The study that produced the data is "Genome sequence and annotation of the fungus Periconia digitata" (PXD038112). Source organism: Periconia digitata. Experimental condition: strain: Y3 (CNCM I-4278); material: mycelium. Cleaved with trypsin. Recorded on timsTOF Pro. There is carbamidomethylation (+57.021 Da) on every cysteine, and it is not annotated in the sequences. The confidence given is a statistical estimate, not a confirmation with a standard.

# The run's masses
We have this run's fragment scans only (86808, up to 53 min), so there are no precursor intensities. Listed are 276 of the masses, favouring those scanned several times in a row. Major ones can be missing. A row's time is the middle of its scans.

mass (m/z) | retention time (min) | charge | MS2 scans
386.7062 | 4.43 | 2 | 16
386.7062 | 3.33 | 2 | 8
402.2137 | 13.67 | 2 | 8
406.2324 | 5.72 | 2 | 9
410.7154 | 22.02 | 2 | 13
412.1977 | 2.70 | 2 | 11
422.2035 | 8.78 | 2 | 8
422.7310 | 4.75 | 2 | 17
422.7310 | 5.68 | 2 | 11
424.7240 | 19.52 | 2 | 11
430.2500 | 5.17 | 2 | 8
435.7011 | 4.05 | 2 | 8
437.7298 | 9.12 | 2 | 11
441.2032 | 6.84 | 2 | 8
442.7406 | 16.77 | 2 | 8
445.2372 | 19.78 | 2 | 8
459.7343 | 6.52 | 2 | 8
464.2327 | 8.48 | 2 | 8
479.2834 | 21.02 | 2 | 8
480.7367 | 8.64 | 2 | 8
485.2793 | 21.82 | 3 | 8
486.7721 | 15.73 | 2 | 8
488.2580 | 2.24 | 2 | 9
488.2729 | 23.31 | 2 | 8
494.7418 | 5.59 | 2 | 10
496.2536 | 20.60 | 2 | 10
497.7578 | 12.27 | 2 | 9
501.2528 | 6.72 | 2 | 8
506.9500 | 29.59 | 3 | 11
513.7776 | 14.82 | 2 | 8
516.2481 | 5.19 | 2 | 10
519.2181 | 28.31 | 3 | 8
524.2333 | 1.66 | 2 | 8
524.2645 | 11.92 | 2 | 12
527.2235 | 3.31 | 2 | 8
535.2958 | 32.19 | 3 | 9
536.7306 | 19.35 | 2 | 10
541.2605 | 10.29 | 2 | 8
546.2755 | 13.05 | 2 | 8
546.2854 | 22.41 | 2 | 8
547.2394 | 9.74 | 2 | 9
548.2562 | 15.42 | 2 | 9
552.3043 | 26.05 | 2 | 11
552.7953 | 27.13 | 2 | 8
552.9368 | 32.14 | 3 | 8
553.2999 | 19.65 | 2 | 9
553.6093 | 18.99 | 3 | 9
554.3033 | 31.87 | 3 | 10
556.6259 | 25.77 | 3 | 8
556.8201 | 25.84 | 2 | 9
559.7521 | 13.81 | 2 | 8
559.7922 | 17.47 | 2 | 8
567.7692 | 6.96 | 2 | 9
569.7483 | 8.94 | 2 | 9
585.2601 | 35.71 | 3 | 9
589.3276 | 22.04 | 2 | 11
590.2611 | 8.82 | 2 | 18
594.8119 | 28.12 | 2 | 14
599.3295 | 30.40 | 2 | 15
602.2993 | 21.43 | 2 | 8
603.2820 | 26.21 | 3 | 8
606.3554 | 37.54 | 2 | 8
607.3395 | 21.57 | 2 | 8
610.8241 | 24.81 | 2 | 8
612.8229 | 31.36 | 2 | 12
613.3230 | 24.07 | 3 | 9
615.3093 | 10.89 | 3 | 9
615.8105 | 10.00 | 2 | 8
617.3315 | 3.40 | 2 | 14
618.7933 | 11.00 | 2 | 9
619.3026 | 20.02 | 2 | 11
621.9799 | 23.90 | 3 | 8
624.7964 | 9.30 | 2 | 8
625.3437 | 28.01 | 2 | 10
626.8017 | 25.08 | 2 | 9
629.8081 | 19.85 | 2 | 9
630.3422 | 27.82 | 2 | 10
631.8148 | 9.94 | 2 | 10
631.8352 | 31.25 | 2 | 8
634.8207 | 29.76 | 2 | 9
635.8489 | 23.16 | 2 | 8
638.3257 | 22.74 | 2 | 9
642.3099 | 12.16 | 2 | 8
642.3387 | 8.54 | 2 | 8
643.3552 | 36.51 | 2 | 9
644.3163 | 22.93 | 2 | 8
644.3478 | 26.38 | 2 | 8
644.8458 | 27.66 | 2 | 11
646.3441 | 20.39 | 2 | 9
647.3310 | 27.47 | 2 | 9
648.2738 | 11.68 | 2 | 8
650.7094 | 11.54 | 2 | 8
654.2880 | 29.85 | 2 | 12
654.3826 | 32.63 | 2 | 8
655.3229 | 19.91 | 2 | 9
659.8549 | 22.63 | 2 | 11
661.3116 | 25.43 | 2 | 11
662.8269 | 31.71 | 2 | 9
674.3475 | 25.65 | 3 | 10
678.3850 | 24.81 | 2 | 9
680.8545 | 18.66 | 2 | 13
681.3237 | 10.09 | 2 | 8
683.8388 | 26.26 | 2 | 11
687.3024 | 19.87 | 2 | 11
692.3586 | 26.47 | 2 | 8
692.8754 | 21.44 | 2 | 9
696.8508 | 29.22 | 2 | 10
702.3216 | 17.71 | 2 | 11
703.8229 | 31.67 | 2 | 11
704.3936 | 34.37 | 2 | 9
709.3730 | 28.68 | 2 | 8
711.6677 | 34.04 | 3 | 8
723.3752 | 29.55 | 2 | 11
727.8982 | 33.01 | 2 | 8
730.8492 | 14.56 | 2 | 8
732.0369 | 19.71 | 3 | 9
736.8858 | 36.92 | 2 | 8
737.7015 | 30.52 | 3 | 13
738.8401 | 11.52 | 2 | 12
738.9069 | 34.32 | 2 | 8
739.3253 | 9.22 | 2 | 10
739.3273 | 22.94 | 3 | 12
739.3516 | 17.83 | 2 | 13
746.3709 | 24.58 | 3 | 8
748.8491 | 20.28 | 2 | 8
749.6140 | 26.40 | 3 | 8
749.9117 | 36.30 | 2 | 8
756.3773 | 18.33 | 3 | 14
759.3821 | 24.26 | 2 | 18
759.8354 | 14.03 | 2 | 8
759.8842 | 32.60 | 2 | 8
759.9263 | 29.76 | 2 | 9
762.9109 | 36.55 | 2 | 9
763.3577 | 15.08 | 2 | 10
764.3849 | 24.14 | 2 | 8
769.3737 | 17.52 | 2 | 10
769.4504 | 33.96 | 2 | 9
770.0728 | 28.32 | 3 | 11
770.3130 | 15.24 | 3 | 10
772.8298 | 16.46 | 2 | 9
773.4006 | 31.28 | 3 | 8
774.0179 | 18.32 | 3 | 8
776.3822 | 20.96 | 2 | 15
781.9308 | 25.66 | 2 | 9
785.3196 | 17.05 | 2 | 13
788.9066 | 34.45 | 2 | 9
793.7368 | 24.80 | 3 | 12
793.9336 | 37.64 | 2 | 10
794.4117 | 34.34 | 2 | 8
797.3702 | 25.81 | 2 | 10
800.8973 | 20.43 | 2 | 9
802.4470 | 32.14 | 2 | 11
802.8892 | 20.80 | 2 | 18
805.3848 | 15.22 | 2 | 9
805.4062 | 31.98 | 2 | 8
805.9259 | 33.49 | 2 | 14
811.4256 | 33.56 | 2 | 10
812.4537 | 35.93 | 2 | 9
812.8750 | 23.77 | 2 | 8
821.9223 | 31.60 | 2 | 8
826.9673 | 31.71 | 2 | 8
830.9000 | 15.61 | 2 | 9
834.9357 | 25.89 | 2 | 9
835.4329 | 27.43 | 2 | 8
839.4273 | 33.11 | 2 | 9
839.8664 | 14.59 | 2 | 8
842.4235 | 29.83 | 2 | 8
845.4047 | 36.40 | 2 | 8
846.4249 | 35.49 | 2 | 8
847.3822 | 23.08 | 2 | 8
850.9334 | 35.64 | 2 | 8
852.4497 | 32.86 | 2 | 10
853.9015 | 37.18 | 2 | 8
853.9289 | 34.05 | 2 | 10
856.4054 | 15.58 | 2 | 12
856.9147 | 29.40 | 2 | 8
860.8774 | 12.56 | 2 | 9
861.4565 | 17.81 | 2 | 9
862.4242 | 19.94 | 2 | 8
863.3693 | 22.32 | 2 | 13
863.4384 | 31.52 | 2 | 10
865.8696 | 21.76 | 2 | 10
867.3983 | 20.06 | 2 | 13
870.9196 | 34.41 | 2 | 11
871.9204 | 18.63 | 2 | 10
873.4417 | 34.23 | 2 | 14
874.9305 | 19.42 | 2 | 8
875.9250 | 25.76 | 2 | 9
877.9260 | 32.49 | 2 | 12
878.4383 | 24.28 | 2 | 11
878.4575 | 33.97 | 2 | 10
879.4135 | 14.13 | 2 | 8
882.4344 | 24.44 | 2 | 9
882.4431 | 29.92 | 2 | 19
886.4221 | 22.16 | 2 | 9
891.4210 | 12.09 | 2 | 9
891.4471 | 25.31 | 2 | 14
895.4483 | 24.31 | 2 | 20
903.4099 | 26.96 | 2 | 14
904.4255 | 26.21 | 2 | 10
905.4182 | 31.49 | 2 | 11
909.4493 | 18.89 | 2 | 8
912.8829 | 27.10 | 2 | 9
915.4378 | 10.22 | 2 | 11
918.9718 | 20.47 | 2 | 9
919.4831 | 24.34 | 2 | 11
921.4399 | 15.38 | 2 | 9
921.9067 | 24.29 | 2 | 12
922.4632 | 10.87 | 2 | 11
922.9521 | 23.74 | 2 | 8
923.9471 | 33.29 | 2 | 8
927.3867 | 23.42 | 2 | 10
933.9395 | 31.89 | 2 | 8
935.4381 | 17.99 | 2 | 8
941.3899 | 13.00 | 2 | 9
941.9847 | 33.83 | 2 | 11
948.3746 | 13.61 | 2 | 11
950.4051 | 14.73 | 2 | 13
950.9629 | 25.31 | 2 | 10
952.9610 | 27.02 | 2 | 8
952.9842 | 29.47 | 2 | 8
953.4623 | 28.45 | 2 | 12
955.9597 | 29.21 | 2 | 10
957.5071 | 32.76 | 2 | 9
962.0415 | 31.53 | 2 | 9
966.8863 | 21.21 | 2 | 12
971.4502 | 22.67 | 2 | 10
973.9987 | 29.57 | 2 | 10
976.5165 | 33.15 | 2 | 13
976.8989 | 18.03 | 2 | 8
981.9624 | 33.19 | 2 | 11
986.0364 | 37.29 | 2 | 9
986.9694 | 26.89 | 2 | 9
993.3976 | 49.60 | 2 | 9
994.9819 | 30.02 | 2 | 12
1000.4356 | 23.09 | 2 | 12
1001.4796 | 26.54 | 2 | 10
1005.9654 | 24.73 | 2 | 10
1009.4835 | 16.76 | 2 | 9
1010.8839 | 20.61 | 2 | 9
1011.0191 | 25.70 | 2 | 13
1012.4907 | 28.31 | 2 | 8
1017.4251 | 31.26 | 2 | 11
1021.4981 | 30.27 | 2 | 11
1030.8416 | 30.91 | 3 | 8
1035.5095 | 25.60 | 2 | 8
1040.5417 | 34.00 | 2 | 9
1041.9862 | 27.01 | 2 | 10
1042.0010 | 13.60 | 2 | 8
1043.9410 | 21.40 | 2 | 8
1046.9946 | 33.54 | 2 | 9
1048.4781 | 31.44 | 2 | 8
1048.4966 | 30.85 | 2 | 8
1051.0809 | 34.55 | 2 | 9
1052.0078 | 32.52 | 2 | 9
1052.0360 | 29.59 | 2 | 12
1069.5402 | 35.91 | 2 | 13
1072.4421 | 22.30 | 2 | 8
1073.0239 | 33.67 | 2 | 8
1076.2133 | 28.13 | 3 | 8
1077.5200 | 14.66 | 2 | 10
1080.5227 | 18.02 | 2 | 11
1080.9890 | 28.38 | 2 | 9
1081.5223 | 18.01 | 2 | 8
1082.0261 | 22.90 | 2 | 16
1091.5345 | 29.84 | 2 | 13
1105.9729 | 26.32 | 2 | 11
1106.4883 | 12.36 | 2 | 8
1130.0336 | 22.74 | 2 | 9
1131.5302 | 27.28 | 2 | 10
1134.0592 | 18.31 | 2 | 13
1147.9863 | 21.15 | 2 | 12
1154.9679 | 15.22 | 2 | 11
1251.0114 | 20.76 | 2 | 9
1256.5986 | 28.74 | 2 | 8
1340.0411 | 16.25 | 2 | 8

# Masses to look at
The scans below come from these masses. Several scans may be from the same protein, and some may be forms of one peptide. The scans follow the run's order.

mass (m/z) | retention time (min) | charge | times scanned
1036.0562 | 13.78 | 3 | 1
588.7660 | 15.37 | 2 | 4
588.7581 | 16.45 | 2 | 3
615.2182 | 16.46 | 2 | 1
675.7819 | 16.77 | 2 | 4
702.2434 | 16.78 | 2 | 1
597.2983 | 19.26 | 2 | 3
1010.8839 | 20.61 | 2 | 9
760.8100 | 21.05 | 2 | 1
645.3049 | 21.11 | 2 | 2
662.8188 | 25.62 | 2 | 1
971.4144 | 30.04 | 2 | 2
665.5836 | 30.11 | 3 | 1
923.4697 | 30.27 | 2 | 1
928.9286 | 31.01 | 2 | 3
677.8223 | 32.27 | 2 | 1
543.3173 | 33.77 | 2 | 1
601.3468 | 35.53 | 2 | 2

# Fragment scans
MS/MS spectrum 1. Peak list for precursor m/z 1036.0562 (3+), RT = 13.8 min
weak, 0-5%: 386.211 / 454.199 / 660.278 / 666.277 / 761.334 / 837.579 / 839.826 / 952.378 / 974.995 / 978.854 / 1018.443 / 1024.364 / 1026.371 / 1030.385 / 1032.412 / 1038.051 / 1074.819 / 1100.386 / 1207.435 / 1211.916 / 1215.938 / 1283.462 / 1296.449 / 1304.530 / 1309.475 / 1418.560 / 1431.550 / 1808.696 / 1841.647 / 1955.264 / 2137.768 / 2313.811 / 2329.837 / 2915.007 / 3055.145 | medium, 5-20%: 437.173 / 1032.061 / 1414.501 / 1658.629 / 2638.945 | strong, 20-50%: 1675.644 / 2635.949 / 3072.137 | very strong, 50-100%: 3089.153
Peptide call: NGGGPAPDGNDGCNM[Oxidation]PCNGNDQETCGGPNR via the M+1 peak 0.90
Source protein: WSC domain-containing protein (PDIGIT_LOCUS10898, A0A9W4UP33)
Fragment matches: 1675.644 is y15, 437.173 is b6-NH3, 1658.629 is y15-NH3, 454.199 is b6, 1418.560 is y13, 1018.443 is y9, 761.334 is y7, 1283.462 is b14, 1304.530 is y12, 386.211 is y3, 952.378 is b11, 1841.647 is b19-NH3, 1211.916 is y22-NH3^2, 660.278 is y6, 666.277 is b8

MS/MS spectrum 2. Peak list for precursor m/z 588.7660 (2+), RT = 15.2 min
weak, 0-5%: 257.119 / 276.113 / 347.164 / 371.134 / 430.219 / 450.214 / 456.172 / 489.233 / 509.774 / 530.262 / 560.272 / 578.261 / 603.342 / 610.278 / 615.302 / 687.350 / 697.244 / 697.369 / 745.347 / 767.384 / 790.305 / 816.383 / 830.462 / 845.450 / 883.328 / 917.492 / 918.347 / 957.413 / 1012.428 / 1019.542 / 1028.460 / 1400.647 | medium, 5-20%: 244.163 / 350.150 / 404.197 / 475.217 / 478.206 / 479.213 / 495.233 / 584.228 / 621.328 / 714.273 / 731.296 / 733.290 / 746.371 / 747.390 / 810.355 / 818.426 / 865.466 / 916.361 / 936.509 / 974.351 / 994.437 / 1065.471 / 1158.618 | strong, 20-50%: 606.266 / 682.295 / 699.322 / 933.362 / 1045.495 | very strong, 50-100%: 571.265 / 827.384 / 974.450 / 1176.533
Peptide call: MAFQQPDDPK 0.99
Source protein: WSC domain-containing protein (PDIGIT_LOCUS10898, A0A9W4UP33)
Fragment matches: 571.265 is y5, 827.384 is y7, 974.450 is y8, 699.322 is y6, 1045.495 is y9, 606.266 is b5, 682.295 is y6-NH3, 933.362 is b8, 810.355 is y7-NH3, 479.213 is y8-NH3^2, 350.150 is b3, 478.206 is b4, 244.163 is y2, 450.214 is a4, 1028.460 is y9-NH3, 957.413 is y8-NH3

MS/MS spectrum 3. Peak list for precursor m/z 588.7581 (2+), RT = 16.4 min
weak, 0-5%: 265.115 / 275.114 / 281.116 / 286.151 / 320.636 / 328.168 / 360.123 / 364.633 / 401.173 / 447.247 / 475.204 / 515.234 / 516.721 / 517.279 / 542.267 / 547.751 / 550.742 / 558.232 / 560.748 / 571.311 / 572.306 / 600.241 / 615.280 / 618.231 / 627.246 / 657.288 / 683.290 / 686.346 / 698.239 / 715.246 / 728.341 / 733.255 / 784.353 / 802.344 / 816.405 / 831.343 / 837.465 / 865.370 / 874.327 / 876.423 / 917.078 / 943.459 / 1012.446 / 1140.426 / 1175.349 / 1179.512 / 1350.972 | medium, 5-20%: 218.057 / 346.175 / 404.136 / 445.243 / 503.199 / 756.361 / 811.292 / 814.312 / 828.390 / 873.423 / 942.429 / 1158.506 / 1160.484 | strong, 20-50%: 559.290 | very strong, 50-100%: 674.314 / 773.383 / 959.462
Peptide call: GCWVDNVNGR 0.99
Source protein: WSC domain-containing protein (PDIGIT_LOCUS10898, A0A9W4UP33)
Fragment matches: 674.314 is y6, 773.383 is y7, 959.462 is y8, 559.290 is y5, 404.136 is b3, 942.429 is y8-NH3, 756.361 is y7-NH3, 445.243 is y4, 218.057 is b2, 346.175 is y3, 503.199 is b4, 814.312 is b7-NH3, 657.288 is y6-NH3, 831.343 is b7, 286.151 is internal WV, 542.267 is y5-NH3, 618.231 is b5, 715.246 is b6-NH3, 328.168 is y3-H2O

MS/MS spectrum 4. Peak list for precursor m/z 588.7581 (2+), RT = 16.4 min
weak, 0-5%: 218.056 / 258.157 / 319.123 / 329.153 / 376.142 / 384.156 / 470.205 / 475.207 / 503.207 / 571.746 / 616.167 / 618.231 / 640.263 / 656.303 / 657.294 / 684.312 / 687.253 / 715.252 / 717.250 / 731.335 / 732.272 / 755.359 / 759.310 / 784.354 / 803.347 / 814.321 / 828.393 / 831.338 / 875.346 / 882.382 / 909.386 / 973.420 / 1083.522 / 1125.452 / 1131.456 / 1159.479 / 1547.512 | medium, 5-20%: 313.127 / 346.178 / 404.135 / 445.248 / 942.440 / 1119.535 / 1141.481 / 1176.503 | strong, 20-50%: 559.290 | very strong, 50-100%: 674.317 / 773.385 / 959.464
The same precursor as scan 3 and at about the same time. Shared peaks include that scan's b5, b7, y3, y4, y5, y6, y7 and y8.
Peptide call: GCWVDNVNGR 0.99
Source protein: WSC domain-containing protein (PDIGIT_LOCUS10898, A0A9W4UP33)
Fragment matches: 674.317 is y6, 773.385 is y7, 959.464 is y8, 559.290 is y5, 942.440 is y8-NH3, 404.135 is b3, 346.178 is y3, 445.248 is y4, 657.294 is y6-NH3, 618.231 is b5, 503.207 is b4, 715.252 is b6-NH3, 475.207 is a4, 831.338 is b7, 732.272 is b6, 376.142 is a3, 218.056 is b2, 656.303 is y6-H2O, 329.153 is y3-NH3, 803.347 is a7

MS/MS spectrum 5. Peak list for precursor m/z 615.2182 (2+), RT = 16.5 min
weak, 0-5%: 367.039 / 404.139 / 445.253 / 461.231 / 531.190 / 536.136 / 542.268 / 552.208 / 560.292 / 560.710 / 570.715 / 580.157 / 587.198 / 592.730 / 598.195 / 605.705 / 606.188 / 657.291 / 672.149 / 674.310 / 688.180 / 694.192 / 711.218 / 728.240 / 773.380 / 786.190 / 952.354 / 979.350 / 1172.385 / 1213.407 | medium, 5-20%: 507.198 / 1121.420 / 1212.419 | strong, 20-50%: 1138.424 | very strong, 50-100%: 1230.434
Peptide call: GCWVDNVNGR + an iron(III) ion in place of three protons (+52.911 Da) (site open) 0.40
Source protein: WSC domain-containing protein (PDIGIT_LOCUS10898, A0A9W4UP33), if the peptide is right
Fragment matches: 404.139 is b3, 445.253 is y4, 542.268 is y5-NH3

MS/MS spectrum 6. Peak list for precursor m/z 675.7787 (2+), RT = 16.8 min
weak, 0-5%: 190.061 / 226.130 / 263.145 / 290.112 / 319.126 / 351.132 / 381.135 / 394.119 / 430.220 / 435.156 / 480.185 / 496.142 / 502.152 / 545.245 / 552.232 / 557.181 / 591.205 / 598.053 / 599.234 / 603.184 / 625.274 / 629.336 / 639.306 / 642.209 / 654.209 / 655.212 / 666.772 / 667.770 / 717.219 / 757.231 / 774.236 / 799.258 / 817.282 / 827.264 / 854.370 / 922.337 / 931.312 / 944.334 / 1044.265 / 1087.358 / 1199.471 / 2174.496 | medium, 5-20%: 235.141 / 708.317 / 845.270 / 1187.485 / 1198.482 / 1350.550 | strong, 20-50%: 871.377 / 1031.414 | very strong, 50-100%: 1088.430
Peptide call: YVGCYYDDAPK 0.99
Source protein: WSC domain-containing protein (PDIGIT_LOCUS10898, A0A9W4UP33)
Fragment matches: 1088.430 is y9, 871.377 is y7, 1031.414 is y8, 1187.485 is y10, 708.317 is y6, 1350.550 is precursor, 235.141 is a2, 545.245 is y5, 430.220 is y4, 480.185 is b4, 666.772 is precursor-H2O^2, 394.119 is internal YDD, 557.181 is internal YYDD, 854.370 is y7-NH3

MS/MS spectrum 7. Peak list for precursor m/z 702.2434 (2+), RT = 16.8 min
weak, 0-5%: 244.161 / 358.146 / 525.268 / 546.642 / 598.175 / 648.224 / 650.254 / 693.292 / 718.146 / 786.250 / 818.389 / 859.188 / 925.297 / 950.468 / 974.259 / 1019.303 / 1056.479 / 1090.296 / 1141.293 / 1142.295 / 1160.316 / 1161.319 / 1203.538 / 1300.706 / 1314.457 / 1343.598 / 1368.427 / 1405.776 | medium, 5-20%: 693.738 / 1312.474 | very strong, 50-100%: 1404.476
Peptide call: YVGCYYDDAPK and an iron(III) ion in place of three protons (+52.911 Da), position not fixed by the fragments 0.25
Source protein: WSC domain-containing protein (PDIGIT_LOCUS10898, A0A9W4UP33), if the peptide is right
Fragment matches: 693.738 is precursor-NH3^2, 1142.295 is b9-H2O, 1161.319 is b9 M+1, 1160.316 is b9, 244.161 is y2, 974.259 is b7, 598.175 is y5

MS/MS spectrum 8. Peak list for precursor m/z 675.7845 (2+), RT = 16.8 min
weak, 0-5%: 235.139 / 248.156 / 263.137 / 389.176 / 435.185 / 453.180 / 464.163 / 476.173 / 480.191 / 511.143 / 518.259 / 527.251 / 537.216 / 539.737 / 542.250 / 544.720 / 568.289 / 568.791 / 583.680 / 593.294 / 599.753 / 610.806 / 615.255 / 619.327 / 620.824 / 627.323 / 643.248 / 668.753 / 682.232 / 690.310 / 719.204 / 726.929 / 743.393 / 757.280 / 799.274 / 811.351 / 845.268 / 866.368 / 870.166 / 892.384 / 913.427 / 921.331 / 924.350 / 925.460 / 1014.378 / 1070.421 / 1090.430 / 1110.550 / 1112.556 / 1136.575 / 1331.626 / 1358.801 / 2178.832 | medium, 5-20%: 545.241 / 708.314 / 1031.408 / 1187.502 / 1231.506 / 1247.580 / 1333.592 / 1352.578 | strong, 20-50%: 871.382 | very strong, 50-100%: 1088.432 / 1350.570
Same precursor as scan 6 and at about the same time. Shared peaks include that scan's b4, y6, y7, y8, y9 and y10.
Peptide call: YVGCYYDDAPK 0.99
Source protein: WSC domain-containing protein (PDIGIT_LOCUS10898, A0A9W4UP33)
Fragment matches: 1088.432 is y9, 1350.570 is precursor, 871.382 is y7, 1187.502 is y10, 708.314 is y6, 1031.408 is y8, 527.251 is y5-H2O, 643.248 is b5, 1014.378 is y8-NH3, 615.255 is a5, 263.137 is b2, 1070.421 is y9-H2O, 544.720 is y9^2, 921.331 is b7, 480.191 is b4, 690.310 is y6-H2O

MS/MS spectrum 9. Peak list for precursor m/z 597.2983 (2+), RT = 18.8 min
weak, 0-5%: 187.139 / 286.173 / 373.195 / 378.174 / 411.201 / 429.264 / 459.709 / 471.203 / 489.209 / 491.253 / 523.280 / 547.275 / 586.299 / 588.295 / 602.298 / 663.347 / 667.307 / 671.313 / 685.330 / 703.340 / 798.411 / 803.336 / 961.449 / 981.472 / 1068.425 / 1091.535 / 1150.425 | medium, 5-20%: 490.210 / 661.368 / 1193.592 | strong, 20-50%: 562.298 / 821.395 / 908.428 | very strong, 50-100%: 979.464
Peptide call: TIASCVAICAK 0.99
Source protein: WSC domain-containing protein (PDIGIT_LOCUS10898, A0A9W4UP33)
Fragment matches: 979.464 is y9, 908.428 is y8, 821.395 is y7, 562.298 is y5, 661.368 is y6, 1193.592 is precursor, 378.174 is y3, 961.449 is y9-H2O, 588.295 is precursor-H2O^2, 411.201 is y7^2, 703.340 is b7, 286.173 is b3, 685.330 is b7-H2O, 798.411 is b8-H2O

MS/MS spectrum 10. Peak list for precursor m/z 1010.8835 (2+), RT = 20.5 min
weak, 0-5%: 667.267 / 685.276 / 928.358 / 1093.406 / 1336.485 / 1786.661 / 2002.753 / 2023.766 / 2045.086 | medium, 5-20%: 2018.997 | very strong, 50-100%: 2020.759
Peptide call: YAGTEYGGECYCDNSFK 0.60
Source protein: WSC domain-containing protein (PDIGIT_LOCUS10898, A0A9W4UP33), if the peptide is right
Fragment matches: 2020.759 is precursor, 685.276 is b6, 1336.485 is y11, 1093.406 is y8, 1786.661 is y15, 928.358 is b9, 667.267 is b6-H2O

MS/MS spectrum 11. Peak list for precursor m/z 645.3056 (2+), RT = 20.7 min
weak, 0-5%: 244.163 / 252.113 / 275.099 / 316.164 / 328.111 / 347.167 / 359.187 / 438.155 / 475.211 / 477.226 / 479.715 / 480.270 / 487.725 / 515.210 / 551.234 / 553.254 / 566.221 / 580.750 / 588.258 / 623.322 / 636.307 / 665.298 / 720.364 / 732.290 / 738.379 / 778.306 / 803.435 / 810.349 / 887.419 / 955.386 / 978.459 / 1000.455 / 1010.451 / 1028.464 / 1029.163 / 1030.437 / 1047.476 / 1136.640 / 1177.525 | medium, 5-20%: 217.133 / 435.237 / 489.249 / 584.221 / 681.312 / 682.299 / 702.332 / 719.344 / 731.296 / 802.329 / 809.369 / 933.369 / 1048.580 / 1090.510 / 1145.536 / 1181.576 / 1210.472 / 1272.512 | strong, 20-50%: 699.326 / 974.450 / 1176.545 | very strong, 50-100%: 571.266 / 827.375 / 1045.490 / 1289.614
Compared with scan 2, the neutral mass is about 113.08 Da heavier. The peaks in common include scan 2's y2, y5, y6, y7, y8 and y9. Moved by the same mass: that scan's b5 to 719.344 (b6 here).
Peptide call: IMAFQQPDDPK 0.99
Source protein: WSC domain-containing protein (PDIGIT_LOCUS10898, A0A9W4UP33)
Fragment matches: 1045.490 is y9, 571.266 is y5, 1289.614 is precursor, 827.375 is y7, 974.450 is y8, 699.326 is y6, 1176.545 is y10, 719.344 is b6, 809.369 is y7-H2O, 217.133 is a2, 682.299 is y6-NH3, 702.332 is b6-NH3, 681.312 is y6-H2O, 316.164 is b3, 244.163 is y2, 1028.464 is b9-H2O, 553.254 is y5-H2O, 487.725 is y8^2, 328.111 is internal PDD, 636.307 is precursor-H2O^2, 359.187 is y3, 810.349 is y7-NH3, 347.167 is internal AFQ

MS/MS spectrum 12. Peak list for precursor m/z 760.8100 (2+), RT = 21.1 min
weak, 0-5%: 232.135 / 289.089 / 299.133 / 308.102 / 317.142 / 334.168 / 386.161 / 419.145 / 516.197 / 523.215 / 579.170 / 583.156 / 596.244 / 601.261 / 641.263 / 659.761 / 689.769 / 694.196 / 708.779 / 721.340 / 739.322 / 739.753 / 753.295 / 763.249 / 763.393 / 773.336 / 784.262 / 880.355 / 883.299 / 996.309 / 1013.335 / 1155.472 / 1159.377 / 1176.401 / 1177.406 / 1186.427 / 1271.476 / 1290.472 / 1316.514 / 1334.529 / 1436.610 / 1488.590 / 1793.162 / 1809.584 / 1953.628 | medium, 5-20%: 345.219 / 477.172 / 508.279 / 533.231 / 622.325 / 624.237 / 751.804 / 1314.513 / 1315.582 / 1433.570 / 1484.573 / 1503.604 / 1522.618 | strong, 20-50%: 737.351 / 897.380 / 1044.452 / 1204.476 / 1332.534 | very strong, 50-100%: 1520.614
Peptide call: STQCFCDNYLGR 0.99
Source protein: WSC domain-containing protein (PDIGIT_LOCUS10898, A0A9W4UP33)
Fragment matches: 1520.614 is precursor, 1332.534 is y10, 897.380 is y7, 1204.476 is y9, 1044.452 is y8, 737.351 is y6, 751.804 is precursor-H2O^2, 1314.513 is y10-H2O, 622.325 is y5, 1433.570 is y11, 624.237 is b5, 345.219 is y3, 477.172 is b4, 508.279 is y4, 784.262 is b6, 596.244 is a5, 880.355 is y7-NH3, 1159.377 is b9-NH3, 1271.476 is b10-H2O, 583.156 is internal CFCD, 299.133 is b3-H2O, 708.779 is y11-NH3^2, 232.135 is y2, 317.142 is b3, 1013.335 is b8, 308.102 is internal CF, 996.309 is b8-NH3, 1176.401 is b9

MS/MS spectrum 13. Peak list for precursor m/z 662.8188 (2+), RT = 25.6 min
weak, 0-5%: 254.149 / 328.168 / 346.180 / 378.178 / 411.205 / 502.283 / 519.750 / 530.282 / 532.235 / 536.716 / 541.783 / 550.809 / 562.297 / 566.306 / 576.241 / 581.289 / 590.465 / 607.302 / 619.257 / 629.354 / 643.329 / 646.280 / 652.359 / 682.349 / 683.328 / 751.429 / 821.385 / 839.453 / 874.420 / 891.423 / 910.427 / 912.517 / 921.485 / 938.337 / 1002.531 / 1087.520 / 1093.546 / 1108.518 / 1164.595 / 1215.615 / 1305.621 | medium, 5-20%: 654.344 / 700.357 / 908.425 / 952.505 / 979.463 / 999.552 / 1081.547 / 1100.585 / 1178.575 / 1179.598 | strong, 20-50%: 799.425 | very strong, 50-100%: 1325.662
Compared with scan 9, the neutral mass is about 131.04 Da heavier. Shared peaks include that scan's y3, y5, y7^2, y8 and y9.
Peptide call: MTIASCVAICAK 0.90
Source protein: WSC domain-containing protein (PDIGIT_LOCUS10898, A0A9W4UP33)
Fragment matches: 979.463 is y9, 908.425 is y8, 562.297 is y5, 378.178 is y3, 346.180 is b3, 411.205 is y7^2, 328.168 is b3-H2O
Looks chimeric with: FPENSVSLYAAK (2+, m/z 663.33): 652.359 is y6, 751.429 is y7, 874.420 is b8, 952.505 is y9, 1081.547 is y10, 1108.518 is b10

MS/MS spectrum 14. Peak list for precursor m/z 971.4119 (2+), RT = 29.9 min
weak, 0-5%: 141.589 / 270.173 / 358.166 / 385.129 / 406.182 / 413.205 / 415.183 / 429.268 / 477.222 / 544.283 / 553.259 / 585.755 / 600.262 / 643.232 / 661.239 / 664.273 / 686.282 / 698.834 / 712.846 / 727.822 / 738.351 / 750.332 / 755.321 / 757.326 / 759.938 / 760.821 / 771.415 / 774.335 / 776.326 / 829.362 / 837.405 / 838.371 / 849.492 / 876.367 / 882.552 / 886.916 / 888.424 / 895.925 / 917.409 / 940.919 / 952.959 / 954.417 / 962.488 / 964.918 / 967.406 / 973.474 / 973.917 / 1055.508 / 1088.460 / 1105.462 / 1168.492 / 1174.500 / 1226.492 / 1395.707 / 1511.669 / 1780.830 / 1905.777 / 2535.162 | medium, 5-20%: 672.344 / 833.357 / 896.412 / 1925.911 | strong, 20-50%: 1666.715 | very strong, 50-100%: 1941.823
Peptide call: EFPDGDLTTESCLAACR 0.90
Source protein: WSC domain-containing protein (PDIGIT_LOCUS10898, A0A9W4UP33)
Fragment matches: 1941.823 is precursor, 833.357 is y15^2, 1168.492 is y10, 774.335 is b7, 406.182 is y3, 1105.462 is b10, 750.332 is y6, 477.222 is y4, 643.232 is b6-H2O, 661.239 is b6, 776.326 is y14-NH3^2, 1174.500 is b11-H2O

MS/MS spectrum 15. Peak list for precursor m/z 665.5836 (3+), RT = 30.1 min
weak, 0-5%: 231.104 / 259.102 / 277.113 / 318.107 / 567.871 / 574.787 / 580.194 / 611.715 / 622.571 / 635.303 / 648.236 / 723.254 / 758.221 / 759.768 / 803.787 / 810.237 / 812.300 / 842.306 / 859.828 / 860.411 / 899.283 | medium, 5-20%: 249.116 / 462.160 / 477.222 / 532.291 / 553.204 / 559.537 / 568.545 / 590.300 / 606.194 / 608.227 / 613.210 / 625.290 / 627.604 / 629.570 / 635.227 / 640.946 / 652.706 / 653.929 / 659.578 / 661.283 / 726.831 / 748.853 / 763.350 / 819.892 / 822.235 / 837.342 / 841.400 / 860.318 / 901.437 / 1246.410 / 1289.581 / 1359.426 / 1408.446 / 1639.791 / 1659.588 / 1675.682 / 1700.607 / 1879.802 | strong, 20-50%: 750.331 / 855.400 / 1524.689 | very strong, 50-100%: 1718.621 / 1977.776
Peptide call: EFPDGDLTTESCLAACR + an iron(III) ion in place of three protons (+52.911 Da) (site open) 0.40
Source protein: WSC domain-containing protein (PDIGIT_LOCUS10898, A0A9W4UP33), if the peptide is right
Fragment matches: 1718.621 is y15, 750.331 is y6, 659.578 is precursor-H2O^3, 477.222 is y4, 1700.607 is y15-H2O, 590.300 is y5, 622.571 is y16^3, 277.113 is b2, 259.102 is b2-H2O, 859.828 is y15^2

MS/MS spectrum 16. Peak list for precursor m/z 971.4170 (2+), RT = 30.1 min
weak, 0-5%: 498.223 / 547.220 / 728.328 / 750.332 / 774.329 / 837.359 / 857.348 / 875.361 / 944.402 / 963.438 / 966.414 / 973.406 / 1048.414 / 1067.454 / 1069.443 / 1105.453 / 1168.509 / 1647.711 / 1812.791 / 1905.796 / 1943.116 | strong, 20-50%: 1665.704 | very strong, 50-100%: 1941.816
Same precursor as scan 14 and at about the same time. The peaks in common include that scan's b7, b10, y6 and y10.
Peptide call: EFPDGDLTTESCLAACR 0.90
Source protein: WSC domain-containing protein (PDIGIT_LOCUS10898, A0A9W4UP33)
Fragment matches: 1941.816 is precursor, 1665.704 is y15, 1067.454 is y9, 774.329 is b7, 966.414 is y8, 837.359 is y7, 857.348 is b8-H2O, 750.332 is y6, 1168.509 is y10, 1105.453 is b10, 875.361 is b8, 1647.711 is y15-H2O, 1812.791 is y16

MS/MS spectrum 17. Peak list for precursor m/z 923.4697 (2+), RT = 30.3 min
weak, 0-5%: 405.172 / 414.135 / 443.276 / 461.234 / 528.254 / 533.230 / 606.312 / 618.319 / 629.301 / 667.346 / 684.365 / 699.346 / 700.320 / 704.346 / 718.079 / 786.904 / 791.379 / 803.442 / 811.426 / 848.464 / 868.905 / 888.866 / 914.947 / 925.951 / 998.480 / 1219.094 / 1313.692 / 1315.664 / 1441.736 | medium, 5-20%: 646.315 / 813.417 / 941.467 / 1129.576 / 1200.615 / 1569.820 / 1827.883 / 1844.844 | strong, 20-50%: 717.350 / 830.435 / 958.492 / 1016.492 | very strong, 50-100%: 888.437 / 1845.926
Peptide call: FEQQLALQPSSDVDLR 0.99
Source protein: Aminoacyl-transfer RNA synthetases class-II family profile domain-containing protein (PDIGIT_LOCUS12513, A0A9W4UQN2)
Fragment matches: 1845.926 is precursor, 888.437 is y8, 958.492 is b8, 1016.492 is y9, 830.435 is b7, 717.350 is b6, 646.315 is b5, 1129.576 is y10, 813.417 is b7-NH3, 1200.615 is y11, 941.467 is b8-NH3, 1569.820 is y14, 533.230 is b4, 618.319 is a5, 1313.692 is y12, 914.947 is precursor-NH3^2, 405.172 is b3, 700.320 is b6-NH3, 998.480 is y9-H2O, 1441.736 is y13, 791.379 is y7, 704.346 is y6, 699.346 is b6-H2O

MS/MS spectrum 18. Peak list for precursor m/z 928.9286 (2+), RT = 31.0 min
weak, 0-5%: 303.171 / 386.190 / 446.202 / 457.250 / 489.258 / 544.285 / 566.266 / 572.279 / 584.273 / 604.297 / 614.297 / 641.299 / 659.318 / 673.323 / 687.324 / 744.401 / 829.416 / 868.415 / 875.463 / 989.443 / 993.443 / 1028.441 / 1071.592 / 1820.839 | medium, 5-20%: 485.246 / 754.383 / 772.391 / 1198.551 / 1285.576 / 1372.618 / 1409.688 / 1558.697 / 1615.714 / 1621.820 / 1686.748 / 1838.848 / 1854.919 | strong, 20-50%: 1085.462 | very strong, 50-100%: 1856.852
Peptide call: AVAGWSSLGCYTDSVGAR 0.99
Source protein: WSC domain-containing protein (PDIGIT_LOCUS10898, A0A9W4UP33)
Fragment matches: 1856.852 is precursor, 1085.462 is y10, 1686.748 is y16, 1615.714 is y15, 1372.618 is y13, 754.383 is b8-H2O, 1285.576 is y12, 1558.697 is y14, 1198.551 is y11, 485.246 is b5, 772.391 is b8, 868.415 is y8, 457.250 is a5, 572.279 is b6, 1028.441 is y9, 829.416 is b9, 303.171 is y3, 659.318 is b7, 641.299 is b7-H2O, 544.285 is a6, 604.297 is y6, 989.443 is b10, 744.401 is a8

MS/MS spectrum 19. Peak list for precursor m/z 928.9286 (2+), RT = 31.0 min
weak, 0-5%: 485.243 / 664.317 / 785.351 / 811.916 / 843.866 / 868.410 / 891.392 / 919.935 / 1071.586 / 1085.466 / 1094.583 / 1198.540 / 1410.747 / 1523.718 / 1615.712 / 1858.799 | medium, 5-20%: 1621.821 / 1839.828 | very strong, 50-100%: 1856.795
Same precursor as scan 18 and at about the same time. Recurring here: scan 18's b5, y8, y10, y11 and y15.
Peptide call: AVAGWSSLGCYTDSVGAR 0.90
Source protein: WSC domain-containing protein (PDIGIT_LOCUS10898, A0A9W4UP33)
Fragment matches: 919.935 is precursor-H2O^2, 1085.466 is y10, 1615.712 is y15, 868.410 is y8, 485.243 is b5, 1198.540 is y11, 843.866 is y16^2

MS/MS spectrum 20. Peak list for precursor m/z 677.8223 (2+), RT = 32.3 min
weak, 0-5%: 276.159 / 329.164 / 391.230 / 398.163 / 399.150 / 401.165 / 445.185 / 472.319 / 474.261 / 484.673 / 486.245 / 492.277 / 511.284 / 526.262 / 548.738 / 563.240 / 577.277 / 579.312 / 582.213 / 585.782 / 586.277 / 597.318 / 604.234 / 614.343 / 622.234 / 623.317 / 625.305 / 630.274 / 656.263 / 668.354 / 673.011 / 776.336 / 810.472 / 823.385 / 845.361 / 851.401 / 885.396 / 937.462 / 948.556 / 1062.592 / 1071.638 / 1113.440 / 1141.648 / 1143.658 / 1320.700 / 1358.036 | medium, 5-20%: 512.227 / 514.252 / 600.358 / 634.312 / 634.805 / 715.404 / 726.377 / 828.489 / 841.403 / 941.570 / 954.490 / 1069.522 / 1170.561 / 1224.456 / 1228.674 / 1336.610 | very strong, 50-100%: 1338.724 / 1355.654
Peptide call: SPTDIDFSTPFK 0.99
Source protein: Aminoacyl-transfer RNA synthetases class-II family profile domain-containing protein (PDIGIT_LOCUS12513, A0A9W4UQN2)
Fragment matches: 841.403 is y7, 1069.522 is y9, 726.377 is y6, 954.490 is y8, 1170.561 is y10, 634.312 is y11^2, 514.252 is b5, 625.305 is y11-H2O^2, 492.277 is y4, 391.230 is y3, 401.165 is b4, 474.261 is y4-H2O, 577.277 is y10-NH3^2, 526.262 is y9-H2O^2, 937.462 is y8-NH3, 845.361 is b8-H2O, 579.312 is y5, 776.336 is b7, 585.782 is y10^2, 823.385 is y7-H2O

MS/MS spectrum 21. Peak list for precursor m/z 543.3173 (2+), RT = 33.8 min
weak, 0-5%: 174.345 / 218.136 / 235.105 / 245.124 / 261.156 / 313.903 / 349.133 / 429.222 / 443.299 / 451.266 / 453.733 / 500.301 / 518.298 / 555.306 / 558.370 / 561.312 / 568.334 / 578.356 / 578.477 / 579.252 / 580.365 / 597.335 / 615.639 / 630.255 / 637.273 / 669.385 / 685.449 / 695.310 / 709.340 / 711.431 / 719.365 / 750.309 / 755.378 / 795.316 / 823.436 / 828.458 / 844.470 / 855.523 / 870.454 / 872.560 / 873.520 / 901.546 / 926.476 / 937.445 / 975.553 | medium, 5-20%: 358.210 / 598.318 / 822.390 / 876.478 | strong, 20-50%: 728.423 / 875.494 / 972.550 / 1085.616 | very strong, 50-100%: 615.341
Peptide call: LPFIPTIER 0.99
Source protein: Aminoacyl-transfer RNA synthetases class-II family profile domain-containing protein (PDIGIT_LOCUS12513, A0A9W4UQN2)
Fragment matches: 615.341 is y5, 875.494 is y7, 972.550 is y8, 728.423 is y6, 358.210 is b3, 598.318 is y5-NH3, 669.385 is b6, 597.335 is y5-H2O, 261.156 is internal FI, 518.298 is y4

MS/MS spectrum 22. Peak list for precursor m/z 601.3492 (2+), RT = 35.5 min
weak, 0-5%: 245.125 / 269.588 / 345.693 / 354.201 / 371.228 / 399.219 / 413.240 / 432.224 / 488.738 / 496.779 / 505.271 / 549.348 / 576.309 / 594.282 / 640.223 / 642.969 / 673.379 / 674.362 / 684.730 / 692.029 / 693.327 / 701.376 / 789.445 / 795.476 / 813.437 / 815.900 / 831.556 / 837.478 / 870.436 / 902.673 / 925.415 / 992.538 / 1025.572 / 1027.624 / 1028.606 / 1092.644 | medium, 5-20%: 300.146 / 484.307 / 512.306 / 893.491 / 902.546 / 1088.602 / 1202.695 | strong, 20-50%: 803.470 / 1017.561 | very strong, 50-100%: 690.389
Peptide call: IADVLPFGTLR 0.99
Source protein: Aminoacyl-transfer RNA synthetases class-II family profile domain-containing protein (PDIGIT_LOCUS12513, A0A9W4UQN2)
Fragment matches: 690.389 is y6, 803.470 is y7, 1017.561 is y9, 1088.602 is y10, 512.306 is b5, 902.546 is y8, 484.307 is a5, 371.228 is a4, 399.219 is b4, 345.693 is y6^2, 813.437 is b8, 245.125 is internal PF, 576.309 is y5-NH3

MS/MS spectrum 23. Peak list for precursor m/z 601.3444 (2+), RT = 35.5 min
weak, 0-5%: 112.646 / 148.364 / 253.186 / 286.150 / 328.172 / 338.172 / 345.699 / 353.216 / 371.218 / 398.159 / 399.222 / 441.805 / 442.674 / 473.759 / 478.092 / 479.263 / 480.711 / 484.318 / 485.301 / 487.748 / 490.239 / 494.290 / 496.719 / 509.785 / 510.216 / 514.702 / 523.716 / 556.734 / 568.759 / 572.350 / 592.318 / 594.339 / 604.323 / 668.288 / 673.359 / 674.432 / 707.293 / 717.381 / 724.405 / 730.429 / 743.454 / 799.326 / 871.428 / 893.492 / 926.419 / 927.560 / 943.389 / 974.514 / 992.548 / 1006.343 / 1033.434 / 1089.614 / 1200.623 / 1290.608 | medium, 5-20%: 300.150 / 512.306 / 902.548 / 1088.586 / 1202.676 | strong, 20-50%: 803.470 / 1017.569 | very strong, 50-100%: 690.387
The same precursor as scan 22 and at about the same time. Shared peaks include that scan's b4, b5, y6, y6^2, y7, y8 and y9.
Peptide call: IADVLPFGTLR 0.90
Source protein: Aminoacyl-transfer RNA synthetases class-II family profile domain-containing protein (PDIGIT_LOCUS12513, A0A9W4UQN2)
Fragment matches: 690.387 is y6, 1017.569 is y9, 803.470 is y7, 902.548 is y8, 512.306 is b5, 300.150 is b3, 399.222 is b4, 673.359 is y6-NH3, 494.290 is b5-H2O, 345.699 is y6^2

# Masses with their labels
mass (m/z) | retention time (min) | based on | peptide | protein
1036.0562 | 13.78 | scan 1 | NGGGPAPDGNDGCNM[Oxidation]PCNGNDQETCGGPNR via the M+1 peak | WSC domain-containing protein (A0A9W4UP33)
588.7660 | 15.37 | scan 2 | MAFQQPDDPK | WSC domain-containing protein (A0A9W4UP33)
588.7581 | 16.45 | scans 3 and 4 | GCWVDNVNGR | WSC domain-containing protein (A0A9W4UP33)
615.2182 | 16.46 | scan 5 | GCWVDNVNGR plus an iron(III) ion in place of three protons (+52.911 Da), site not determined (only a guess) | WSC domain-containing protein (A0A9W4UP33), if the peptide is right
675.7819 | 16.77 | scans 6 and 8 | YVGCYYDDAPK | WSC domain-containing protein (A0A9W4UP33)
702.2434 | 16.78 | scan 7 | YVGCYYDDAPK and an iron(III) ion in place of three protons (+52.911 Da), position not fixed by the fragments (only a guess) | WSC domain-containing protein (A0A9W4UP33), if the peptide is right
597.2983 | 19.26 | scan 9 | TIASCVAICAK | WSC domain-containing protein (A0A9W4UP33)
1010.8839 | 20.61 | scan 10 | YAGTEYGGECYCDNSFK (uncertain) | WSC domain-containing protein (A0A9W4UP33), if the peptide is right
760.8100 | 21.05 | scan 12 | STQCFCDNYLGR | WSC domain-containing protein (A0A9W4UP33)
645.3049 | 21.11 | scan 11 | IMAFQQPDDPK | WSC domain-containing protein (A0A9W4UP33)
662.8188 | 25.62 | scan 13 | MTIASCVAICAK | WSC domain-containing protein (A0A9W4UP33)
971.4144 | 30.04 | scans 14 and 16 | EFPDGDLTTESCLAACR | WSC domain-containing protein (A0A9W4UP33)
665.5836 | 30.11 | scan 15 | EFPDGDLTTESCLAACR plus an iron(III) ion in place of three protons (+52.911 Da), site not determined (only a guess) | WSC domain-containing protein (A0A9W4UP33), if the peptide is right
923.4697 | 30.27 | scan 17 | FEQQLALQPSSDVDLR | Aminoacyl-transfer RNA synthetases class-II family profile domain-containing protein (A0A9W4UQN2)
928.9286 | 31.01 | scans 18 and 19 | AVAGWSSLGCYTDSVGAR | WSC domain-containing protein (A0A9W4UP33)
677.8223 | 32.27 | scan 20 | SPTDIDFSTPFK | Aminoacyl-transfer RNA synthetases class-II family profile domain-containing protein (A0A9W4UQN2)
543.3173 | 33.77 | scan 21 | LPFIPTIER | Aminoacyl-transfer RNA synthetases class-II family profile domain-containing protein (A0A9W4UQN2)
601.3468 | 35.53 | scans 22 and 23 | IADVLPFGTLR | Aminoacyl-transfer RNA synthetases class-II family profile domain-containing protein (A0A9W4UQN2)

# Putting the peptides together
- Scans 1, 2, 3, 4, 6, 8, 9, 11, 12, 13, 14, 16, 18 and 19: 10 peptides of WSC domain-containing protein (PDIGIT_LOCUS10898, A0A9W4UP33). These scans cover residues 242-259, 265-281, 304-333, 387-419, 430-441 and 498-508 of its 1119 residues. Scans 5, 7, 10 and 15 may belong here too.
- Scans 17, 20, 21, 22 and 23: 4 peptides of Aminoacyl-transfer RNA synthetases class-II family profile domain-containing protein (PDIGIT_LOCUS12513, A0A9W4UQN2). These scans cover residues 356-367, 369-377, 488-503 and 542-552 of its 565 residues.